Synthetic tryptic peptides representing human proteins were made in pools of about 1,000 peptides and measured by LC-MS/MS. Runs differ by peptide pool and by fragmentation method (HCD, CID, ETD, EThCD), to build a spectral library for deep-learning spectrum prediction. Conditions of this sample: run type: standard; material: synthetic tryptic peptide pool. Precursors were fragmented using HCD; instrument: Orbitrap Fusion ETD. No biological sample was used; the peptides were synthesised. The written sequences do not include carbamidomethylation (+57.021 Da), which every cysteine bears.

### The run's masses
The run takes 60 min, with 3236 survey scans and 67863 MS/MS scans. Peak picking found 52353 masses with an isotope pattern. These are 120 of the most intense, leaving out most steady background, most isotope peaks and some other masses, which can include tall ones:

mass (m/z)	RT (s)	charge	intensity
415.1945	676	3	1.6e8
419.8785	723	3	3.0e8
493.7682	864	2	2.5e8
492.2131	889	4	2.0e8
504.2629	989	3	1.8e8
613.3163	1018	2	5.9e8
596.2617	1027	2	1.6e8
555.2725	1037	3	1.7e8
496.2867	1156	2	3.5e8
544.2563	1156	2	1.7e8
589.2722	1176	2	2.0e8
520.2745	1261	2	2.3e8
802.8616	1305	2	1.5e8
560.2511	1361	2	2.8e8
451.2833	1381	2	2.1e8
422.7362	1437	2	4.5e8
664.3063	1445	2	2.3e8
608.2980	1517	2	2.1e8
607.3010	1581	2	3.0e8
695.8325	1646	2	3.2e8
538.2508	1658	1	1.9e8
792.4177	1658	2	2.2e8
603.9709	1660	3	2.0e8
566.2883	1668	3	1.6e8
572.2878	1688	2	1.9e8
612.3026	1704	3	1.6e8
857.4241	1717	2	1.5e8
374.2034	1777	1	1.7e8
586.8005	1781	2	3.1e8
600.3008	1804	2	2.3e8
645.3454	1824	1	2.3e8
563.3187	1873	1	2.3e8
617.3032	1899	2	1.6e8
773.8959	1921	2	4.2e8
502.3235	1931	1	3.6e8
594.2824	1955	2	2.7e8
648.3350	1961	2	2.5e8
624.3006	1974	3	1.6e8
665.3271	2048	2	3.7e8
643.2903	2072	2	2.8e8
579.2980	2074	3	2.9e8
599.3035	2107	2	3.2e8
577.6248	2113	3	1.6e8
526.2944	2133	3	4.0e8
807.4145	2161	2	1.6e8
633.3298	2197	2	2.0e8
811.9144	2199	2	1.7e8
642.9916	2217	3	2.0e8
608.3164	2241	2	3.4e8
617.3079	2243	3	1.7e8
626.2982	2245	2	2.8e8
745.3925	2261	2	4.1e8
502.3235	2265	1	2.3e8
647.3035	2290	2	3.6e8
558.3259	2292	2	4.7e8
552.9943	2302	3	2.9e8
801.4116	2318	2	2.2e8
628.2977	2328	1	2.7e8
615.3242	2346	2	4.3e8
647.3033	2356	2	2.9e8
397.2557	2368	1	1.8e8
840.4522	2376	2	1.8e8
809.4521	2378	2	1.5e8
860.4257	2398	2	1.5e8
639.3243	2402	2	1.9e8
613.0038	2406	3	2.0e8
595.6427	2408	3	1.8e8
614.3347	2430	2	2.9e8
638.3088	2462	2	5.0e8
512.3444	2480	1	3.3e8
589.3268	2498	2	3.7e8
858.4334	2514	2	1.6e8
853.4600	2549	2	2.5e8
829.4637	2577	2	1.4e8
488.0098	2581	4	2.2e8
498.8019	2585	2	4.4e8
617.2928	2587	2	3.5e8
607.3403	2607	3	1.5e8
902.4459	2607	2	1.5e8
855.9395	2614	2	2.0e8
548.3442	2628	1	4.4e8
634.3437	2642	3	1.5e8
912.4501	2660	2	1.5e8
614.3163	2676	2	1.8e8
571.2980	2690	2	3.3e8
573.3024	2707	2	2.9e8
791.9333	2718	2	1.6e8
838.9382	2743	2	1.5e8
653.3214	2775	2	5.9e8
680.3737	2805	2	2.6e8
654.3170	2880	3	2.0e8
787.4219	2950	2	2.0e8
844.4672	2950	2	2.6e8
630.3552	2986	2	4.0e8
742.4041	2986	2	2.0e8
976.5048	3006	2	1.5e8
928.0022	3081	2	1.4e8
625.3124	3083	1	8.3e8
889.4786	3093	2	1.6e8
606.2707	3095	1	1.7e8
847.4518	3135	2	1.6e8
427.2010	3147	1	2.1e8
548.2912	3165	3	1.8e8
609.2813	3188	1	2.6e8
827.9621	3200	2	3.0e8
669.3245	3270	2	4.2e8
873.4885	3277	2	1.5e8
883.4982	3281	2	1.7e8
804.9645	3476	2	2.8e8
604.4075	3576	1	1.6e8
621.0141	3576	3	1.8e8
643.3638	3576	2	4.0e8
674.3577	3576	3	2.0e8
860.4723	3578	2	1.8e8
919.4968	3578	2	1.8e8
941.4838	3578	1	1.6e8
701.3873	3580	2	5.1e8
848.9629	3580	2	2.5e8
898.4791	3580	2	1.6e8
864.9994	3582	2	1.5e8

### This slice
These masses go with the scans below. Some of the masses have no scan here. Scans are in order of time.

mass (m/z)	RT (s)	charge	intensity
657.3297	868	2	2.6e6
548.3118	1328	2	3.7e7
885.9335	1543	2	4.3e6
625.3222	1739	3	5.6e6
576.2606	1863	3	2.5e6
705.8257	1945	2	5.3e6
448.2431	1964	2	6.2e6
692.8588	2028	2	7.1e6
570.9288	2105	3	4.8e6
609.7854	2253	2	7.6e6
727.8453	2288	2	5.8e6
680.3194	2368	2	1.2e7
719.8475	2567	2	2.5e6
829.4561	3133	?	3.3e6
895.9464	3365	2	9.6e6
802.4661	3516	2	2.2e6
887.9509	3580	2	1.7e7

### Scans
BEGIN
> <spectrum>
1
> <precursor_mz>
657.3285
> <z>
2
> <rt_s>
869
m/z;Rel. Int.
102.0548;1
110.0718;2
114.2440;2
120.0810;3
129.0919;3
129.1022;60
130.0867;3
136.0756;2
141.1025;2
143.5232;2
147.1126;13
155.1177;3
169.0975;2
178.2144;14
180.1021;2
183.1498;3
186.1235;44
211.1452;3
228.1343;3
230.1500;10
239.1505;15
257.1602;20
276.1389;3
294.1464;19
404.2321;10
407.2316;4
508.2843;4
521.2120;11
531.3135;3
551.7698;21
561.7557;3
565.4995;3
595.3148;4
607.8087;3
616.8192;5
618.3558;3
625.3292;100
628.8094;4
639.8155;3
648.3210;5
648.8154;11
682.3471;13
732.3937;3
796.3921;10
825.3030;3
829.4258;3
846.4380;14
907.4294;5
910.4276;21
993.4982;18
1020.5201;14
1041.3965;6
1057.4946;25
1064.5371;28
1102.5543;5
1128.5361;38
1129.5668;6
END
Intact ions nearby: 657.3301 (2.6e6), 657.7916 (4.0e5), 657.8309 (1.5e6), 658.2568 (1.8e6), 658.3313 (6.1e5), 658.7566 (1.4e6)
Assignment: GKAFNNSSTLM(+15.99)K
Match confidence: 99%
Matched peaks: precursor-CH4SO^2+ at 625.3292, y1-H2O at 129.1022, b2 at 186.1235, y10 at 1128.5361, y10-CH4SO at 1064.5371, y9 at 1057.4946, y8 at 910.4276, b3 at 257.1602, y2 at 294.1464, y9-CH4SO at 993.4982, b3-H2O at 239.1505, b10 at 1020.5201, y8-CH4SO at 846.4380, y6 at 682.3471, y1 at 147.1126, precursor-NH3^2+ at 648.8154, b4 at 404.2321, y2-CH4SO at 230.1500, y7 at 796.3921, precursor-H2O^2+ at 648.3210, b9 at 907.4294, y3 at 407.2316, y11^2+ at 628.8094, y5 at 595.3148, y4 at 508.2843, y5-CH4SO at 531.3135, y7-CH4SO at 732.3937, y1-NH3 at 130.0867, y2-H2O at 276.1389, Imm-F at 120.0810, b2-NH3 at 169.0975

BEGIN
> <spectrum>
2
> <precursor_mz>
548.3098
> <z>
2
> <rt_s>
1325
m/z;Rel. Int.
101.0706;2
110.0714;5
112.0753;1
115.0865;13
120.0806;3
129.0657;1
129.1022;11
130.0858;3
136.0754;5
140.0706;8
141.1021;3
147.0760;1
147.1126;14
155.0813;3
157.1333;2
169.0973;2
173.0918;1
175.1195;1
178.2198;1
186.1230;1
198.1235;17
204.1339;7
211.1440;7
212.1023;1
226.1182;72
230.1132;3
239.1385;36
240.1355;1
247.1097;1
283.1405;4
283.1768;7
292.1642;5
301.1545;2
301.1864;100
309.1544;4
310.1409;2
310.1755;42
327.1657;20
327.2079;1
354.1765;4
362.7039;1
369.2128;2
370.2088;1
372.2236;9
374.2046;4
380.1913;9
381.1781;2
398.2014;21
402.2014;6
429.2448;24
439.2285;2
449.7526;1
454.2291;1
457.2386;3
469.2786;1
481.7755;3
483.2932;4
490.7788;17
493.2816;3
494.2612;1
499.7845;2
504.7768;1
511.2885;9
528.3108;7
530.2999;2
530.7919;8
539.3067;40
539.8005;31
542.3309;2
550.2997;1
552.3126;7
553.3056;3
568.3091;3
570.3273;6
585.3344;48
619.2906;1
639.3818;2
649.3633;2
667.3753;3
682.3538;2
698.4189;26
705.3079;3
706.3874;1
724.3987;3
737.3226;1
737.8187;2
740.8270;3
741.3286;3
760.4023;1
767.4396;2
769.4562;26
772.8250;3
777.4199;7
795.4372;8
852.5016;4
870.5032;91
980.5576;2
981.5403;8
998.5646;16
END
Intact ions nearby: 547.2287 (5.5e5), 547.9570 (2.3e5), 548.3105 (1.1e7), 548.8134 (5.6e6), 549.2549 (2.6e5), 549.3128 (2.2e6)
Assignment: PQTAIGVGAPGK
Match confidence: 99%
Matched peaks: y3 at 301.1864, y10 at 870.5032, b2 at 226.1182, y7 at 585.3344, precursor-H2O^2+ at 539.3067, precursor-NH3^2+ at 539.8005, y9 at 769.4562, y8 at 698.4189, y5 at 429.2448, b4 at 398.2014, b3 at 327.1657, a2 at 198.1235, y11-H2O^2+ at 490.7788, y11 at 998.5646, y1 at 147.1126, y1-H2O at 129.1022, b4-H2O at 380.1913, b5 at 511.2885, y4 at 372.2236, y11-NH3 at 981.5403, b9 at 795.4372, y6 at 528.3108, b9-H2O at 777.4199, y3-H2O at 283.1768, y2 at 204.1339, a5 at 483.2932, b3-H2O at 309.1544, int GAPG at 283.1405, b8 at 724.3987, y1-NH3 at 130.0858, int QT at 230.1132, b6 at 568.3091, b7 at 667.3753, int AP-CO at 141.1021, b5-H2O at 493.2816, int PG at 155.0813, a9 at 767.4396, y11^2+ at 499.7845, a7 at 639.3818, b4-NH3 at 381.1781, Imm-Q at 101.0706, y11-H2O at 980.5576, b7-H2O at 649.3633, int QTA at 301.1545, int AP at 169.0973, b3-NH3 at 310.1409, b5-NH3 at 494.2612, b6-H2O at 550.2997, b8-H2O at 706.3874, int TA at 173.0918, int IGVG at 327.2079, a4 at 370.2088, y2-H2O at 186.1230, int GA at 129.0657, int QT-H2O at 212.1023

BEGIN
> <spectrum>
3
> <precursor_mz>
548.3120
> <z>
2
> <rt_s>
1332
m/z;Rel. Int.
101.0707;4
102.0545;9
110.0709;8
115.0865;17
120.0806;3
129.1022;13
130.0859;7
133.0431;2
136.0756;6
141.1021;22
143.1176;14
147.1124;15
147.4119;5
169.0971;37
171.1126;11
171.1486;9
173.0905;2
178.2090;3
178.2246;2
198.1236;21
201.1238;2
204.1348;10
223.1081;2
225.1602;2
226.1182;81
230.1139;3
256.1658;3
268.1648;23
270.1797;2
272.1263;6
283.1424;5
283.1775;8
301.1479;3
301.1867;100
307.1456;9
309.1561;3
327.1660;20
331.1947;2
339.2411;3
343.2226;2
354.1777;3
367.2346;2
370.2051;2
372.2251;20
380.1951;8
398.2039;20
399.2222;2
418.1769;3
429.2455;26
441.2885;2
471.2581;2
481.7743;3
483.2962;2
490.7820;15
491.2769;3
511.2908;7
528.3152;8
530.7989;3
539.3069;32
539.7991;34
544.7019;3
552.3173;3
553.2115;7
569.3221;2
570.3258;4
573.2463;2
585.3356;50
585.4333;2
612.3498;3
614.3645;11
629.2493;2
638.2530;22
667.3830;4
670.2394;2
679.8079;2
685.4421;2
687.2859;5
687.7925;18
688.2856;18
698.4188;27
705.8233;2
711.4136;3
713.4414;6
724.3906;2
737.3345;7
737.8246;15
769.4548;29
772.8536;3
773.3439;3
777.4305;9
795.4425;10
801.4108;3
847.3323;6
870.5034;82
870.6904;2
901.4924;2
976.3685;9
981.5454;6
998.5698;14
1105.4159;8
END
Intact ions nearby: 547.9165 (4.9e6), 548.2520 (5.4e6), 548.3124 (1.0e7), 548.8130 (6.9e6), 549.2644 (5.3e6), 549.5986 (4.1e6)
Same precursor as scan 2 and at about the same time. Shared peaks include scan 2's y4, y5, y6, y7, y8, y9, y10 and y11.
Assignment: PQTAIGVGAPGK
Match confidence: 99%
Matched peaks: y3 at 301.1867, y10 at 870.5034, b2 at 226.1182, y7 at 585.3356, int AP at 169.0971, precursor-NH3^2+ at 539.7991, precursor-H2O^2+ at 539.3069, y9 at 769.4548, y8 at 698.4188, y5 at 429.2455, int AP-CO at 141.1021, a2 at 198.1236, b4 at 398.2039, y4 at 372.2251, b3 at 327.1660, y1 at 147.1124, y11-H2O^2+ at 490.7820, y11 at 998.5698, int IG-CO at 143.1176, y1-H2O at 129.1022, int IG at 171.1126, b9 at 795.4425, y2 at 204.1348, b9-H2O at 777.4305, y3-H2O at 283.1775, b4-H2O at 380.1951, y6 at 528.3152, b5 at 511.2908, y1-NH3 at 130.0859, y11-NH3 at 981.5454, int GAPG at 283.1424, Imm-Q at 101.0707, b7 at 667.3830, int QTA at 301.1479, b3-H2O at 309.1561, int QT at 230.1139, y11-NH3^2+ at 491.2769, a5 at 483.2962, b8 at 724.3906, int IGV at 270.1797, int TA at 173.0905, a4 at 370.2051

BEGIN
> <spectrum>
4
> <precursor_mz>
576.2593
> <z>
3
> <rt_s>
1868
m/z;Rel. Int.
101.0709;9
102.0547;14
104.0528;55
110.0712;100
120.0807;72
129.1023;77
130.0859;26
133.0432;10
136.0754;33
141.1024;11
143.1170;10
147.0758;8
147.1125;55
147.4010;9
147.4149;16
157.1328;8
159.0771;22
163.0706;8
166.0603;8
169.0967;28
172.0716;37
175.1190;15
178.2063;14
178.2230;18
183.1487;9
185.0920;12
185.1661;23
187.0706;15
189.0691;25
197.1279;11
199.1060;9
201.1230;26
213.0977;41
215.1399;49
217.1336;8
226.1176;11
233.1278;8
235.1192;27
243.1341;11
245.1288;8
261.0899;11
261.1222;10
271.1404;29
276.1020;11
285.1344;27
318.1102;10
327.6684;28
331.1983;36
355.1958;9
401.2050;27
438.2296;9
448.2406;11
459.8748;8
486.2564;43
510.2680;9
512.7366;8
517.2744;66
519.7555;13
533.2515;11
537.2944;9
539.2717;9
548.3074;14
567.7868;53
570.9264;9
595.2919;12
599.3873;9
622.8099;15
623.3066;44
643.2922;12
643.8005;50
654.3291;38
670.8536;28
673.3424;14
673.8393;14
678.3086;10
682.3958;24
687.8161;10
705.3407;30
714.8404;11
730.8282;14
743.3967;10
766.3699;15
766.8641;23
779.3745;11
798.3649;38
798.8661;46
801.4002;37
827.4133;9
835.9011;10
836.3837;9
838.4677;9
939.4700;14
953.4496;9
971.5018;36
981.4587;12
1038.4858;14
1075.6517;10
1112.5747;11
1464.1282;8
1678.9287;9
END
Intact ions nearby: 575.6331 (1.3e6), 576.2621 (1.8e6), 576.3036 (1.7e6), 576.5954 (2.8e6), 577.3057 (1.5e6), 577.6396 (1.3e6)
Assignment: MGEM(+15.99)QYGLFHGEGVR
Match confidence: 99%
Matched peaks: Imm-H at 110.0712, Imm-F at 120.0807, y5 at 517.2744, Imm-M at 104.0528, y10^2+ at 567.7868, y14^2+ iso1 at 798.8661, y11-NH3^2+ at 623.3066, y9^2+ at 486.2564, y6 at 654.3291, y14^2+ at 798.3649, y7 at 801.4002, y9 at 971.5018, Imm-Y at 136.0754, y12^2+ at 705.3407, y6^2+ at 327.6684, y7^2+ at 401.2050, b2 at 189.0691, y14-CH4SO^2+ iso1 at 766.8641, y14-CH4SO^2+ at 766.3699, y1 at 175.1190, y11-H2O^2+ at 622.8099, y12-CH4SO^2+ iso1 at 673.8393, Imm-E at 102.0547, y12-CH4SO^2+ at 673.3424, b3 at 318.1102, Imm-Q at 101.0709

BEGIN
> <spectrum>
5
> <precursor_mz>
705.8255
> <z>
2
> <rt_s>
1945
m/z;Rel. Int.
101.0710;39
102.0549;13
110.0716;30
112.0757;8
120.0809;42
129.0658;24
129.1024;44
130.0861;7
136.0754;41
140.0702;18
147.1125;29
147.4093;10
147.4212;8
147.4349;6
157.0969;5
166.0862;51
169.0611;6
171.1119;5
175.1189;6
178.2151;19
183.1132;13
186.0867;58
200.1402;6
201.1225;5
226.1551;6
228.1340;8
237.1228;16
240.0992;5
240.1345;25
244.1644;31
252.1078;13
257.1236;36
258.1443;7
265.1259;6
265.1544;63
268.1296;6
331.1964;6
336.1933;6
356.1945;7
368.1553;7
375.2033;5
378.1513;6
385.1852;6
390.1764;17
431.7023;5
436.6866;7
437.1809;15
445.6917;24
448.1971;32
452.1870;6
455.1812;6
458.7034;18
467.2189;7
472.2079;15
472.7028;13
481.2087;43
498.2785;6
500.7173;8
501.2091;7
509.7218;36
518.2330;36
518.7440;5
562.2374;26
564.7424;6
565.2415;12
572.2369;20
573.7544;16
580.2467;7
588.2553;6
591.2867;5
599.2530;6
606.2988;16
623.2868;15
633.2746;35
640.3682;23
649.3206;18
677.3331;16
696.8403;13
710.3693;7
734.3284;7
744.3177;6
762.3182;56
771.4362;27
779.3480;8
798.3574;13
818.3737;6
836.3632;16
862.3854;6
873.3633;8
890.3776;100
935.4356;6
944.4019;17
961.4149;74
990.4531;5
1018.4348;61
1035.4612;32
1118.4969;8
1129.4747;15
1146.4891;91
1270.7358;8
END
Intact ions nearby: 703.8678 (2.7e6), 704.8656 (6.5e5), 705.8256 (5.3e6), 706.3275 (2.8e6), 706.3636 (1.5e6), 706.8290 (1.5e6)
Assignment: YFHNAEQAGQVF
Match confidence: 99%
Matched peaks: b7 at 890.3776, b10 at 1146.4891, b8 at 961.4149, y2 at 265.1544, b9 at 1018.4348, int NA at 186.0867, b6 at 762.3182, y1 at 166.0862, b8^2+ at 481.2087, Imm-F at 120.0809, Imm-Y at 136.0754, Imm-Q at 101.0710, b9^2+ at 509.7218, int QAG at 257.1236, b5 at 633.2746, b3 at 448.1971, Imm-H at 110.0716, b4 at 562.2374, b7^2+ at 445.6917, int AG at 129.0658, b10^2+ at 573.7544, b7-NH3^2+ at 437.1809, b10-NH3 at 1129.4747, b11^2+ at 623.2868, b8-H2O^2+ at 472.2079, Imm-E at 102.0549, int HN at 252.1078, b8-NH3^2+ at 472.7028, b10-NH3^2+ at 565.2415, b9-H2O^2+ at 500.7173, a10 at 1118.4969, int QV at 228.1340, b7-H2O^2+ at 436.6866, int AGQV at 356.1945, a6 at 734.3284, b9-NH3^2+ at 501.2091, a7 at 862.3854, b10-H2O^2+ at 564.7424, int QV-CO at 200.1402, int HNAE at 452.1870, int QAGQ at 385.1852, y3-H2O at 375.2033, a9 at 990.4531

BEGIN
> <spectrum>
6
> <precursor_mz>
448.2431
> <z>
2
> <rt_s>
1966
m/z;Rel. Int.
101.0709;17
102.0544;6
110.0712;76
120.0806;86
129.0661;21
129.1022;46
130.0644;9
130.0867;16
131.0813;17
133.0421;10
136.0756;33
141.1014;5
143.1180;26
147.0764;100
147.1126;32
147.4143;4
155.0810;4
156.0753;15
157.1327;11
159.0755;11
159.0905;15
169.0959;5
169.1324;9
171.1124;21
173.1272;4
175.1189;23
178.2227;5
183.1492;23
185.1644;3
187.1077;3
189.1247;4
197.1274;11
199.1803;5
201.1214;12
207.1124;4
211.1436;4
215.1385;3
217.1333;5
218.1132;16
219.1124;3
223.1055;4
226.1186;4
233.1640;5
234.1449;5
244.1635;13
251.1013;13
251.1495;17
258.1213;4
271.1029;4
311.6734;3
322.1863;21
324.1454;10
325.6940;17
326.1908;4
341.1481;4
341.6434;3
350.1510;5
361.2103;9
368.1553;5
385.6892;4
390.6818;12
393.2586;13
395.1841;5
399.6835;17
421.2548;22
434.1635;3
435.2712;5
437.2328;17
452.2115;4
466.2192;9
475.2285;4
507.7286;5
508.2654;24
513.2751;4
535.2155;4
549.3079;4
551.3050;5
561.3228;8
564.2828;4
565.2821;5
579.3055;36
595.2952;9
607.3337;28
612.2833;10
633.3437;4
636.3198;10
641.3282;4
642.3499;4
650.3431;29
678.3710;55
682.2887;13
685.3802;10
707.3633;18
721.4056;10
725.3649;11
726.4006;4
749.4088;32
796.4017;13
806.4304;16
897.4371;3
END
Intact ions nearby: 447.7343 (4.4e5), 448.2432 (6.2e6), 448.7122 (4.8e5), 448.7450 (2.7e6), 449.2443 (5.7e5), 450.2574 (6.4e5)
Assignment: VALHWAAGA
Match confidence: 99%
Matched peaks: y2 at 147.0764, Imm-H at 110.0712, b6 at 678.3710, b7 at 749.4088, b5 at 607.3337, a2 at 143.1180, int ALHW at 508.2654, b4 at 421.2548, int ALH at 322.1863, y2-H2O at 129.0661, b2 at 171.1124, int LHW at 437.2328, y3 at 218.1132, b8 at 806.4304, Imm-W at 159.0905, y8 at 796.4017, a4 at 393.2586, y7 at 725.3649, a7 at 721.4056, y6 at 612.2833, int HWAA at 466.2192, int HWA at 395.1841, y5 at 475.2285, y3 iso1 at 219.1124

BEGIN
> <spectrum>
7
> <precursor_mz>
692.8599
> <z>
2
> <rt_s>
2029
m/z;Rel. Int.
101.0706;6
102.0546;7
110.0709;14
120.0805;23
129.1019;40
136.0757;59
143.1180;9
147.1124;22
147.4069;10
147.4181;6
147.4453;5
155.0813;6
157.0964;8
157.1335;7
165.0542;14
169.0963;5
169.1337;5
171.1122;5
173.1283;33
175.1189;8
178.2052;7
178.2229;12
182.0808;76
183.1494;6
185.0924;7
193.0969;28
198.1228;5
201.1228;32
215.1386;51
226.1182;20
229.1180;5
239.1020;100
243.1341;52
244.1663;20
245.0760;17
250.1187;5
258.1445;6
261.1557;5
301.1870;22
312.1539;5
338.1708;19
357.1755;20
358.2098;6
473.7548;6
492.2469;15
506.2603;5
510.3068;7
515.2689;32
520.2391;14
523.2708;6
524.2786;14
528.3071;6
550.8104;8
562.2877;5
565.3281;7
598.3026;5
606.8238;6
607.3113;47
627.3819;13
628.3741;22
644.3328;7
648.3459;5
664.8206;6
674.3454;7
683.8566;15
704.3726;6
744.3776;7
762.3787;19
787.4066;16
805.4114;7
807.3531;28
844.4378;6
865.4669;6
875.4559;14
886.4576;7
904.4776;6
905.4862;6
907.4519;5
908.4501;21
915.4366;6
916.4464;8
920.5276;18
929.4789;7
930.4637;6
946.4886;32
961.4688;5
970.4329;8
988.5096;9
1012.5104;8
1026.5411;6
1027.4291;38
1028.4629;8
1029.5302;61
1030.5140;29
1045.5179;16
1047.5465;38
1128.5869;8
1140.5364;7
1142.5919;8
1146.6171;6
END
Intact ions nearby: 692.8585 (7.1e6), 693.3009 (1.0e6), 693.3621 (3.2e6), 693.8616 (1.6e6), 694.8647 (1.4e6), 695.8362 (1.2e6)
Assignment: LENYKNLATVGY
Match confidence: 99%
Matched peaks: y2 at 239.1020, y1 at 182.0808, b9-H2O at 1029.5302, Imm-Y at 136.0757, b2 at 243.1341, a2 at 215.1386, int VG-CO at 129.1019, b9 at 1047.5465, int TV-CO at 173.1283, b9-H2O^2+ at 515.2689, b8 at 946.4886, int TV at 201.1228, b9-NH3 at 1030.5140, b3 at 357.1755, b6 at 762.3787, y3 at 338.1708, precursor-H2O^2+ at 683.8566, y5-H2O at 492.2469, b9^2+ at 524.2786, b7 at 875.4559, b4 at 520.2391, b10-H2O at 1128.5869, int VG at 157.0964, y10 at 1142.5919, b6-H2O at 744.3776, Imm-E at 102.0546, b8-NH3 at 929.4789, int TVG at 258.1445, b10 at 1146.6171, y8 at 865.4669, b8^2+ at 473.7548, b5 at 648.3459, y9-NH3^2+ at 506.2603

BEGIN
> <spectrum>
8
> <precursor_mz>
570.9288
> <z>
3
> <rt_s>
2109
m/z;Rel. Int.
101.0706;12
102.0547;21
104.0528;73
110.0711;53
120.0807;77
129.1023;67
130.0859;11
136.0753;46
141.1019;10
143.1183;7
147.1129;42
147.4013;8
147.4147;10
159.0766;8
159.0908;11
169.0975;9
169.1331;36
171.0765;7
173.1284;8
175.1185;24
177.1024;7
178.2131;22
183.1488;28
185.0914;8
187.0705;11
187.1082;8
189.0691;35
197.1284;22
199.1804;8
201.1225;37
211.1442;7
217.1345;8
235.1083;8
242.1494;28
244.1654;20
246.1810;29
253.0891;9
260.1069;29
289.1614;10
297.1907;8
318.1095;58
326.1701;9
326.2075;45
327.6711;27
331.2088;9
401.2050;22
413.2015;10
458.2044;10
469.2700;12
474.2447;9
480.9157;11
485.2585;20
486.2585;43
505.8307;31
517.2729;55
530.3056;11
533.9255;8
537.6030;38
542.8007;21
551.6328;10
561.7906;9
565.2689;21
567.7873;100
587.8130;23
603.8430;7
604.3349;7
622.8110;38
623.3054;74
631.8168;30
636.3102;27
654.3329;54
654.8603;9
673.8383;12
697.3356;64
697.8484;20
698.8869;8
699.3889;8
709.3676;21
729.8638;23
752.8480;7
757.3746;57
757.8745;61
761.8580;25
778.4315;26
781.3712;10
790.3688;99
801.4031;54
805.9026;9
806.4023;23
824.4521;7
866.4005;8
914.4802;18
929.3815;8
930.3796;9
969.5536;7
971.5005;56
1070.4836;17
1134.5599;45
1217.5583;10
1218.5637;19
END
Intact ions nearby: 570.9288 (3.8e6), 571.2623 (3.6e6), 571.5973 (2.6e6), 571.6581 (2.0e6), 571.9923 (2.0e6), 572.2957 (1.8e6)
Relative to scan 4, the neutral mass is about 15.99 Da lighter. Shared peaks include that scan's y5, y6, y6^2+, y7, y7^2+, y9, y9^2+ and y10^2+. Moved by the same mass, divided by the ion's charge: scan 4's y12^2+ to 697.3356, y14^2+ to 790.3688.
Assignment: MGEMQYGLFHGEGVR
Match confidence: 99%
Matched peaks: y10^2+ at 567.7873, y14^2+ at 790.3688, Imm-F at 120.0807, y11-NH3^2+ at 623.3054, Imm-M at 104.0528, y12^2+ at 697.3356, b3 at 318.1095, y9 at 971.5005, y5 at 517.2729, y7 at 801.4031, y6 at 654.3329, Imm-H at 110.0711, Imm-Y at 136.0753, y10 at 1134.5599, y9^2+ at 486.2585, y11-H2O^2+ at 622.8110, b2 at 189.0691, y11^2+ at 631.8168, int MQ at 260.1069, y6^2+ at 327.6711, y6-H2O at 636.3102, y13^2+ at 761.8580, y1 at 175.1185, y7^2+ at 401.2050, Imm-E at 102.0547, y12^2+ iso1 at 697.8484, y8 at 914.4802, Imm-Q at 101.0706, int GE at 187.0705, y14-H2O^2+ at 781.3712, y3 at 331.2088, int GE-CO at 159.0766, y13-H2O^2+ at 752.8480

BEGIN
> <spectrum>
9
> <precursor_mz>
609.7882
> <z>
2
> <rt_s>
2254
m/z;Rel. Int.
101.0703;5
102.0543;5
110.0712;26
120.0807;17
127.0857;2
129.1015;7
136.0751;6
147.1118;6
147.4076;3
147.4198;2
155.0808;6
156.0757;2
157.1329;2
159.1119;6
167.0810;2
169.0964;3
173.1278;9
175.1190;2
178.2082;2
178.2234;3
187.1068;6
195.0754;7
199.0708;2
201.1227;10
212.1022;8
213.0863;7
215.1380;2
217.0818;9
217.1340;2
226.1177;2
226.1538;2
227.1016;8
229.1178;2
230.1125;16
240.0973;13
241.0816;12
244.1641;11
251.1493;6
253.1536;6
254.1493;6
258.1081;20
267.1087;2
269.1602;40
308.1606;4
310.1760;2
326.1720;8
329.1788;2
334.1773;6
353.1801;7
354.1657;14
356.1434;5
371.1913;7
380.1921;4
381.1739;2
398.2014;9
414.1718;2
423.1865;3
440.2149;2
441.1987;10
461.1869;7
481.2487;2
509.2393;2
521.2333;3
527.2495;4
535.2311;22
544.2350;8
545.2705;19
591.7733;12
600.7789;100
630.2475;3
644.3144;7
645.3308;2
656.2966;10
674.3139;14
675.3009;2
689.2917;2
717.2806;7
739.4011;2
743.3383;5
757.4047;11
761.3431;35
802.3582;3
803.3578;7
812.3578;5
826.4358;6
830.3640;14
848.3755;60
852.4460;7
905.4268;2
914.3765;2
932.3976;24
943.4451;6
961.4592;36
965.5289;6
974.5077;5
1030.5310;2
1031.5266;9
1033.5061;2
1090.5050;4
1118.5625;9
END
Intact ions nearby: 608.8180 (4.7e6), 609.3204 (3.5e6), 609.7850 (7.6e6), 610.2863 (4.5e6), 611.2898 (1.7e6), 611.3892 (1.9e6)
Assignment: QELSSEFEHL
Match confidence: 99%
Matched peaks: precursor-H2O^2+ at 600.7789, y7 at 848.3755, y2 at 269.1602, y8 at 961.4592, y6 at 761.3431, Imm-H at 110.0712, b8-H2O at 932.3976, b9-H2O^2+ at 535.2311, b2 at 258.1081, Imm-F at 120.0807, a2 at 230.1125, b3-NH3 at 354.1657, y7-H2O at 830.3640, b2-H2O at 240.0973, b2-NH3 at 241.0816, int LS at 201.1227, b4-NH3 at 441.1987, int LS-CO at 173.1278, y3 at 398.2014, int SE at 217.0818, b9^2+ at 544.2350, b7-H2O at 803.3578, b3-H2O at 353.1801, b3 at 371.1913, y2-H2O at 251.1493, y8-H2O at 943.4451, a1 at 101.0703, Imm-E at 102.0543, y6-H2O at 743.3383, y3-H2O at 380.1921, b5-H2O at 527.2495, y9 at 1090.5050, int FEH at 414.1718, int EH at 267.1087, b4-H2O at 440.2149, y6^2+ at 381.1739, int SE-H2O at 199.0708

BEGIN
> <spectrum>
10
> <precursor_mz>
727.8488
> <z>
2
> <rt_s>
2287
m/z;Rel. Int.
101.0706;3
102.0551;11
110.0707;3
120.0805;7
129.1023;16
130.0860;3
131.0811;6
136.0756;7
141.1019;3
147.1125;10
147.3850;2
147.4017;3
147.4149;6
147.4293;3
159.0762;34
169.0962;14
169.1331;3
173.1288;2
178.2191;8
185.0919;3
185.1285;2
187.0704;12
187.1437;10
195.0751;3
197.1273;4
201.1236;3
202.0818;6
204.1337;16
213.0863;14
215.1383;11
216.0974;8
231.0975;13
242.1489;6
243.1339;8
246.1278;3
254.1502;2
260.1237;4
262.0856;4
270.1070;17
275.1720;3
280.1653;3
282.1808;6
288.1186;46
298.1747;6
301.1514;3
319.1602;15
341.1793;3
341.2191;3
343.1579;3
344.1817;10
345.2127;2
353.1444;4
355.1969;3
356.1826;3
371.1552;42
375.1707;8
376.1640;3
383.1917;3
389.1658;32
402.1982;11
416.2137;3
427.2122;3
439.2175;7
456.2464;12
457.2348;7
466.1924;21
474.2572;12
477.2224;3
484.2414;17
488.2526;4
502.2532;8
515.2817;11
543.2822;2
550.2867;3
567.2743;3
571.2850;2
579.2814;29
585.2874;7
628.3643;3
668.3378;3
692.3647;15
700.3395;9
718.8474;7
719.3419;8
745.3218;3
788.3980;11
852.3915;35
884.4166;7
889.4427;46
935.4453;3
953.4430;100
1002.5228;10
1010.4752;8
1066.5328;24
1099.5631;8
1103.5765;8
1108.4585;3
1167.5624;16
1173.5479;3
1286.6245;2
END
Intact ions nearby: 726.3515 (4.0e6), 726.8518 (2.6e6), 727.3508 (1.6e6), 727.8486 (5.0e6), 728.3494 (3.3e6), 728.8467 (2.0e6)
Assignment: GTETITCILM(+15.99)DGK
Match confidence: 99%
Matched peaks: y8 at 953.4430, b3 at 288.1186, y8-CH4SO at 889.4427, b4-H2O at 371.1552, y7 at 852.3915, b2 at 159.0762, b4 at 389.1658, y5 at 579.2814, y9 at 1066.5328, y4 at 466.1924, b3-H2O at 270.1070, b5-H2O at 484.2414, y10 at 1167.5624, y1-H2O at 129.1023, y2 at 204.1337, y3 at 319.1602, y6 at 692.3647, int TE-H2O at 213.0863, int TE at 231.0975, a5 at 474.2572, int TI at 215.1383, y7-CH4SO at 788.3980, y5-CH4SO at 515.2817, Imm-E at 102.0551, y4-CH4SO at 402.1982, int TI-CO at 187.1437, int ETI at 344.1817, y9-CH4SO at 1002.5228, y1 at 147.1125, int ITC at 375.1707, y10-CH4SO at 1103.5765, precursor-NH3^2+ at 719.3419, b5 at 502.2532, b6-H2O at 585.2874, precursor-H2O^2+ at 718.8474, a2 at 131.0811, int TI-H2O at 197.1273, a3 at 260.1237, int TC at 262.0856, int ITCI at 488.2526, y1-NH3 at 130.0860, y6-CH4SO at 628.3643, y8^2+ at 477.2224, b7-H2O at 745.3218, y3-H2O at 301.1514

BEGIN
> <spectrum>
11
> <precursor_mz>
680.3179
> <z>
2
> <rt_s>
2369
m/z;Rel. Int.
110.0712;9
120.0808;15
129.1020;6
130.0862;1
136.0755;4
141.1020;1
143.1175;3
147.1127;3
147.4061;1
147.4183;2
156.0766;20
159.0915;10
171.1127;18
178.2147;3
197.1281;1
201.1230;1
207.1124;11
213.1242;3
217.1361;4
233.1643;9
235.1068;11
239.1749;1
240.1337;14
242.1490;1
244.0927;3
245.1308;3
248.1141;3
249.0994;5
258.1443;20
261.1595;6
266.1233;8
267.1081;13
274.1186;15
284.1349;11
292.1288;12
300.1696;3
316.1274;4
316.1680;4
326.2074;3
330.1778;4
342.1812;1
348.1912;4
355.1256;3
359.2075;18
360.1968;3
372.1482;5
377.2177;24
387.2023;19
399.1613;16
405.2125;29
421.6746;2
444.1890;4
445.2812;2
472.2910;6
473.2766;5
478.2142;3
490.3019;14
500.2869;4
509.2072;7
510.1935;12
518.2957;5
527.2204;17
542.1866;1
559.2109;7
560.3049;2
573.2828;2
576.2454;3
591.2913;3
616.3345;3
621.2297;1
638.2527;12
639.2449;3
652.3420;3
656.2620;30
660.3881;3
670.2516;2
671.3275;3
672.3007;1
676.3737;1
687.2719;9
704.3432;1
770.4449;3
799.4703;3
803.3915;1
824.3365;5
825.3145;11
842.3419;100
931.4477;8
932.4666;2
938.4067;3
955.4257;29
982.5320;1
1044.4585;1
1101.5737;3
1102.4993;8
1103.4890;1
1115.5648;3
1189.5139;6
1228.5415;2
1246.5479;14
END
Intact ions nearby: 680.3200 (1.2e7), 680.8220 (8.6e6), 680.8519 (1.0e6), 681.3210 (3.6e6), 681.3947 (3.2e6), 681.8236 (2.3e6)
Assignment: IGSFIWEQDQH
Match confidence: 99%
Matched peaks: y6 at 842.3419, y5 at 656.2620, y7 at 955.4257, b4 at 405.2125, a4 at 377.2177, y1 at 156.0766, b3 at 258.1443, b4-H2O at 387.2023, b2 at 171.1127, y4 at 527.2204, y3 at 399.1613, int GSF-H2O at 274.1186, Imm-F at 120.0808, a5 at 490.3019, y10 at 1246.5479, b3-H2O at 240.1337, y2-NH3 at 267.1081, int GSF at 292.1288, y4-NH3 at 510.1935, y5-H2O at 638.2527, int SF-CO at 207.1124, int SF at 235.1068, y2 at 284.1349, y6-NH3 at 825.3145, Imm-W at 159.0915, int FI-CO at 233.1643, Imm-H at 110.0712, y8 at 1102.4993, y2-H2O at 266.1233, int WEQD at 559.2109, y4-H2O at 509.2072, int FI at 261.1595, int QDQ at 372.1482, y6-H2O at 824.3365, b5 at 518.2957, int WE at 316.1274, int SFI-H2O at 330.1778, int SFI at 348.1912, int WEQ at 444.1890, b5-H2O at 500.2869, y7^2+ at 478.2142, int QD at 244.0927, y5-H2O iso1 at 639.2449, int IW at 300.1696, a2 at 143.1175, y7-NH3 at 938.4067, y10-H2O at 1228.5415, y6^2+ at 421.6746, y8 iso1 at 1103.4890

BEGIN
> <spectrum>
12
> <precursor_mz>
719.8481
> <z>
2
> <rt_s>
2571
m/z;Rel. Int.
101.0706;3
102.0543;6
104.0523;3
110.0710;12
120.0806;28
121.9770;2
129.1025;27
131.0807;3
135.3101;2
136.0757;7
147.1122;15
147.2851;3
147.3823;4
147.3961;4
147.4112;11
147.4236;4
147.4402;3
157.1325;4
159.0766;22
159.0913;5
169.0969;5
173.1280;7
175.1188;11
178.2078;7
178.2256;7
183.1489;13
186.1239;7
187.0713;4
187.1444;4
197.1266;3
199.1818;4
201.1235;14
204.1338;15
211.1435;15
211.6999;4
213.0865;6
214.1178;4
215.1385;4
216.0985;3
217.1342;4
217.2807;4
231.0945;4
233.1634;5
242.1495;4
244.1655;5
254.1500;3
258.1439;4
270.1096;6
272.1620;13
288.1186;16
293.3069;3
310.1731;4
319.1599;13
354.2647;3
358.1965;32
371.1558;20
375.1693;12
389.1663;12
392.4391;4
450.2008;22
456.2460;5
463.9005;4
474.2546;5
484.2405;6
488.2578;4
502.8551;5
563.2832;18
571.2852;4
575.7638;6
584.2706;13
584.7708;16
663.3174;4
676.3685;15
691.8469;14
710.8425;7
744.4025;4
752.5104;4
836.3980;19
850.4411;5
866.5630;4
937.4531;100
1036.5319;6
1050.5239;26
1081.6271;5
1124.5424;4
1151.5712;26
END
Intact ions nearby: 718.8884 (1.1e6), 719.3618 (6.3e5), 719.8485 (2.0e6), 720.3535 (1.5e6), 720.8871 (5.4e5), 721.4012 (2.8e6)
Relative to scan 10, the neutral mass is about 16.00 Da lighter. Shared peaks include scan 10's b2, b3, b4, y1, y2 and y3. Moved by the same mass: scan 10's y4 to 450.2008, y5 to 563.2832, y6 to 676.3685, y7 to 836.3980, y8 to 937.4531.
Assignment: GTETITCILMDGK
Match confidence: 99%
Matched peaks: y8 at 937.4531, y1-H2O at 129.1025, y10 at 1151.5712, y9 at 1050.5239, b2 at 159.0766, y4 at 450.2008, b4-H2O at 371.1558, y7 at 836.3980, y5 at 563.2832, b3 at 288.1186, y1 at 147.1122, y6 at 676.3685, y2 at 204.1338, y3 at 319.1599, int ITC at 375.1693, b4 at 389.1663, y2-H2O at 186.1239, precursor-H2O^2+ at 710.8425, b5-H2O at 484.2405, b3-H2O at 270.1096, int TE-H2O at 213.0865, Imm-E at 102.0543, int TI at 215.1385, int ITCI at 488.2578, int TI-CO at 187.1444, int TE at 231.0945, a2 at 131.0807, int TI-H2O at 197.1266, Imm-M at 104.0523

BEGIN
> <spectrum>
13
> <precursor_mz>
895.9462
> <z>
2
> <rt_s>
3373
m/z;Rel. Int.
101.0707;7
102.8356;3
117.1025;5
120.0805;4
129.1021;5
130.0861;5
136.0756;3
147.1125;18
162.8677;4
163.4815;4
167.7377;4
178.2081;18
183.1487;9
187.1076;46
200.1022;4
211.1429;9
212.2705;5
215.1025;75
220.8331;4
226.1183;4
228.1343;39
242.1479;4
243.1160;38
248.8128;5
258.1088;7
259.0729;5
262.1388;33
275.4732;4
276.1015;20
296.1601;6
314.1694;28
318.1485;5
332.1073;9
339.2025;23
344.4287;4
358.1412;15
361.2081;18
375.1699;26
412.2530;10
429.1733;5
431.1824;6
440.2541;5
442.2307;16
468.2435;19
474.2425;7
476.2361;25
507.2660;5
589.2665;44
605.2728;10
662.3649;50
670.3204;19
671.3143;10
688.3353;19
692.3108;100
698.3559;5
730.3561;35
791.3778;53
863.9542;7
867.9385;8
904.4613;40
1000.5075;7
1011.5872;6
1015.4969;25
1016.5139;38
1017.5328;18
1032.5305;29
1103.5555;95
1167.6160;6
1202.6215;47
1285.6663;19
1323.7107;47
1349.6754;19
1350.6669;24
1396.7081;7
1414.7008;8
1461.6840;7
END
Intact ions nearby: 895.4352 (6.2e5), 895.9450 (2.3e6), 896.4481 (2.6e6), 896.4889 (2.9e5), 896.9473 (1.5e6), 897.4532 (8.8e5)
Assignment: DVVQM(+15.99)VAQLVSEDVDK
Match confidence: 99%
Matched peaks: y6 at 692.3108, y10 at 1103.5555, b2 at 215.1025, y7 at 791.3778, y11 at 1202.6215, a2 at 187.1076, b5 at 589.2665, y8 at 904.4613, int VQ at 228.1343, y13-H2O^2+ at 730.3561, y2 at 262.1388, y9 at 1032.5305, b3 at 314.1694, int VQM(+15.99) at 375.1699, y9-NH3 at 1015.4969, y4 at 476.2361, y12 iso1 at 1350.6669, int QM(+15.99) at 276.1015, y12 at 1349.6754, y12-CH4SO at 1285.6663, b6 at 688.3353, b6-H2O at 670.3204, y3 at 361.2081, y1 at 147.1125, b4 at 442.2307, y5 at 605.2728, b6-NH3 at 671.3143, int VAQL at 412.2530, int SED at 332.1073, Imm-Q at 101.0707, precursor-CH4SO^2+ at 863.9542, b9 at 1000.5075, int VVQM(+15.99) at 474.2425, int VSED at 431.1824, b3-H2O at 296.1601, y1-H2O at 129.1021, int M(+15.99)VA at 318.1485, y1-NH3 at 130.0861, int QL at 242.1479, int AQ at 200.1022

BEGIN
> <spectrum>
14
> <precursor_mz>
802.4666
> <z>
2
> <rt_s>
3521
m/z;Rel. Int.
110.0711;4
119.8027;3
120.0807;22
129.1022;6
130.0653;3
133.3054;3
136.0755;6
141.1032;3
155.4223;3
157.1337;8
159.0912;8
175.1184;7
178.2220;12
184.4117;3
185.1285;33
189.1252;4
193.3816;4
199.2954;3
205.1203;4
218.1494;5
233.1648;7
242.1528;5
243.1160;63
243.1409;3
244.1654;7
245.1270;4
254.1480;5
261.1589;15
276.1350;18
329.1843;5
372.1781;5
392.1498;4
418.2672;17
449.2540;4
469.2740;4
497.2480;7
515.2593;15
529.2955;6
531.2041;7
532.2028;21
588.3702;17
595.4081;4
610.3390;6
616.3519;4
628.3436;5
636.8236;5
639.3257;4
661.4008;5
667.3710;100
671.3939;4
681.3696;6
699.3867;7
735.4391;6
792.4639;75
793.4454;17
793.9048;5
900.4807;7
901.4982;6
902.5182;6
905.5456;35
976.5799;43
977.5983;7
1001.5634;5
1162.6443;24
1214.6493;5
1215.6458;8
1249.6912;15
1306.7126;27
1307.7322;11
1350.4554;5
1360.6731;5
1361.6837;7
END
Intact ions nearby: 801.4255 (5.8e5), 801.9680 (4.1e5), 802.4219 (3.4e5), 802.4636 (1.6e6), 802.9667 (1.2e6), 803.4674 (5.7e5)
Assignment: LALGSWAIGFGISLAK
Match confidence: 99%
Matched peaks: y8 at 792.4639, y10 at 976.5799, y9 at 905.5456, b2 at 185.1285, y13 at 1306.7126, Imm-F at 120.0807, y4 at 418.2672, y6 at 588.3702, y12 at 1249.6912, y13 iso1 at 1307.7322, a2 at 157.1337, Imm-W at 159.0912, b7 at 699.3867, y10 iso1 at 977.5983, y7 at 735.4391, y1-H2O at 129.1022, b6-H2O at 610.3390, b7-H2O at 681.3696, int ALG at 242.1528, int ALGS at 329.1843, b6 at 628.3436, y2 at 218.1494, a7 at 671.3939

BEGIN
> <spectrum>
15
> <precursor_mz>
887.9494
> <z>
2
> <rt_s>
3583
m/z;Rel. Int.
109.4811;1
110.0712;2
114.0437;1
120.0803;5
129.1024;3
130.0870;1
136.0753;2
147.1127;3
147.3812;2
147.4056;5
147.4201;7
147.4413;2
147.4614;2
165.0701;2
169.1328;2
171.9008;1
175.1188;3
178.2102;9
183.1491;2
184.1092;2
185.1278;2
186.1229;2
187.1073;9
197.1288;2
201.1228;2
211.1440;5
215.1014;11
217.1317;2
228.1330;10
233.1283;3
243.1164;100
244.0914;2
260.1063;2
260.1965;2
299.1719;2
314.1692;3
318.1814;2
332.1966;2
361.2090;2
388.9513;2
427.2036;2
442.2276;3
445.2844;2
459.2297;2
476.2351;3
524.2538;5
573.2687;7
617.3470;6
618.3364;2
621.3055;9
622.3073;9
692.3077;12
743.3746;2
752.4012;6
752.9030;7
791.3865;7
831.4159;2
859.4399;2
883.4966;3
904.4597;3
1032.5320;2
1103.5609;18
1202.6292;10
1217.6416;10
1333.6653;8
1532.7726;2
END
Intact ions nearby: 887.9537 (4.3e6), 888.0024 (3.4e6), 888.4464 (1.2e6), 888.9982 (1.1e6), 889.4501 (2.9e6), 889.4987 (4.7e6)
Against scan 13, the neutral mass is about 15.99 Da lighter. Recurring here: that scan's y3, y4, y6, y7, y8, y9, y10 and y11. Shifted by that mass: scan 13's b5 to 573.2687, y12 to 1333.6653.
Assignment: DVVQMVAQLVSEDVDK
Match confidence: 99%
Matched peaks: y10 at 1103.5609, y6 at 692.3077, b2 at 215.1014, y11 at 1202.6292, a2 at 187.1073, y12 at 1333.6653, y7 at 791.3865, b5 at 573.2687, y8 at 904.4597, y4 at 476.2351, b4 at 442.2276, y1 at 147.1127, y1-H2O at 129.1024, b3 at 314.1692, y9 at 1032.5320, int VAQ at 299.1719, y3 at 361.2090, b7 at 743.3746, y1-NH3 at 130.0870

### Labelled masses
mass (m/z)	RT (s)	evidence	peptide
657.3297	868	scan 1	GKAFNNSSTLM(+15.99)K
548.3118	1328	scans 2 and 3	PQTAIGVGAPGK
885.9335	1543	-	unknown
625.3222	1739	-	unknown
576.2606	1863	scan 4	MGEM(+15.99)QYGLFHGEGVR
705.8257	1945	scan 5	YFHNAEQAGQVF
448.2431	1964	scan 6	VALHWAAGA
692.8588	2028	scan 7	LENYKNLATVGY
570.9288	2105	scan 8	MGEMQYGLFHGEGVR
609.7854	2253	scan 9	QELSSEFEHL
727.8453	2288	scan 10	GTETITCILM(+15.99)DGK
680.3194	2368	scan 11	IGSFIWEQDQH
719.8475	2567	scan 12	GTETITCILMDGK
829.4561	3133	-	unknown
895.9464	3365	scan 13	DVVQM(+15.99)VAQLVSEDVDK
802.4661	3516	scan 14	LALGSWAIGFGISLAK
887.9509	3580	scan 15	DVVQMVAQLVSEDVDK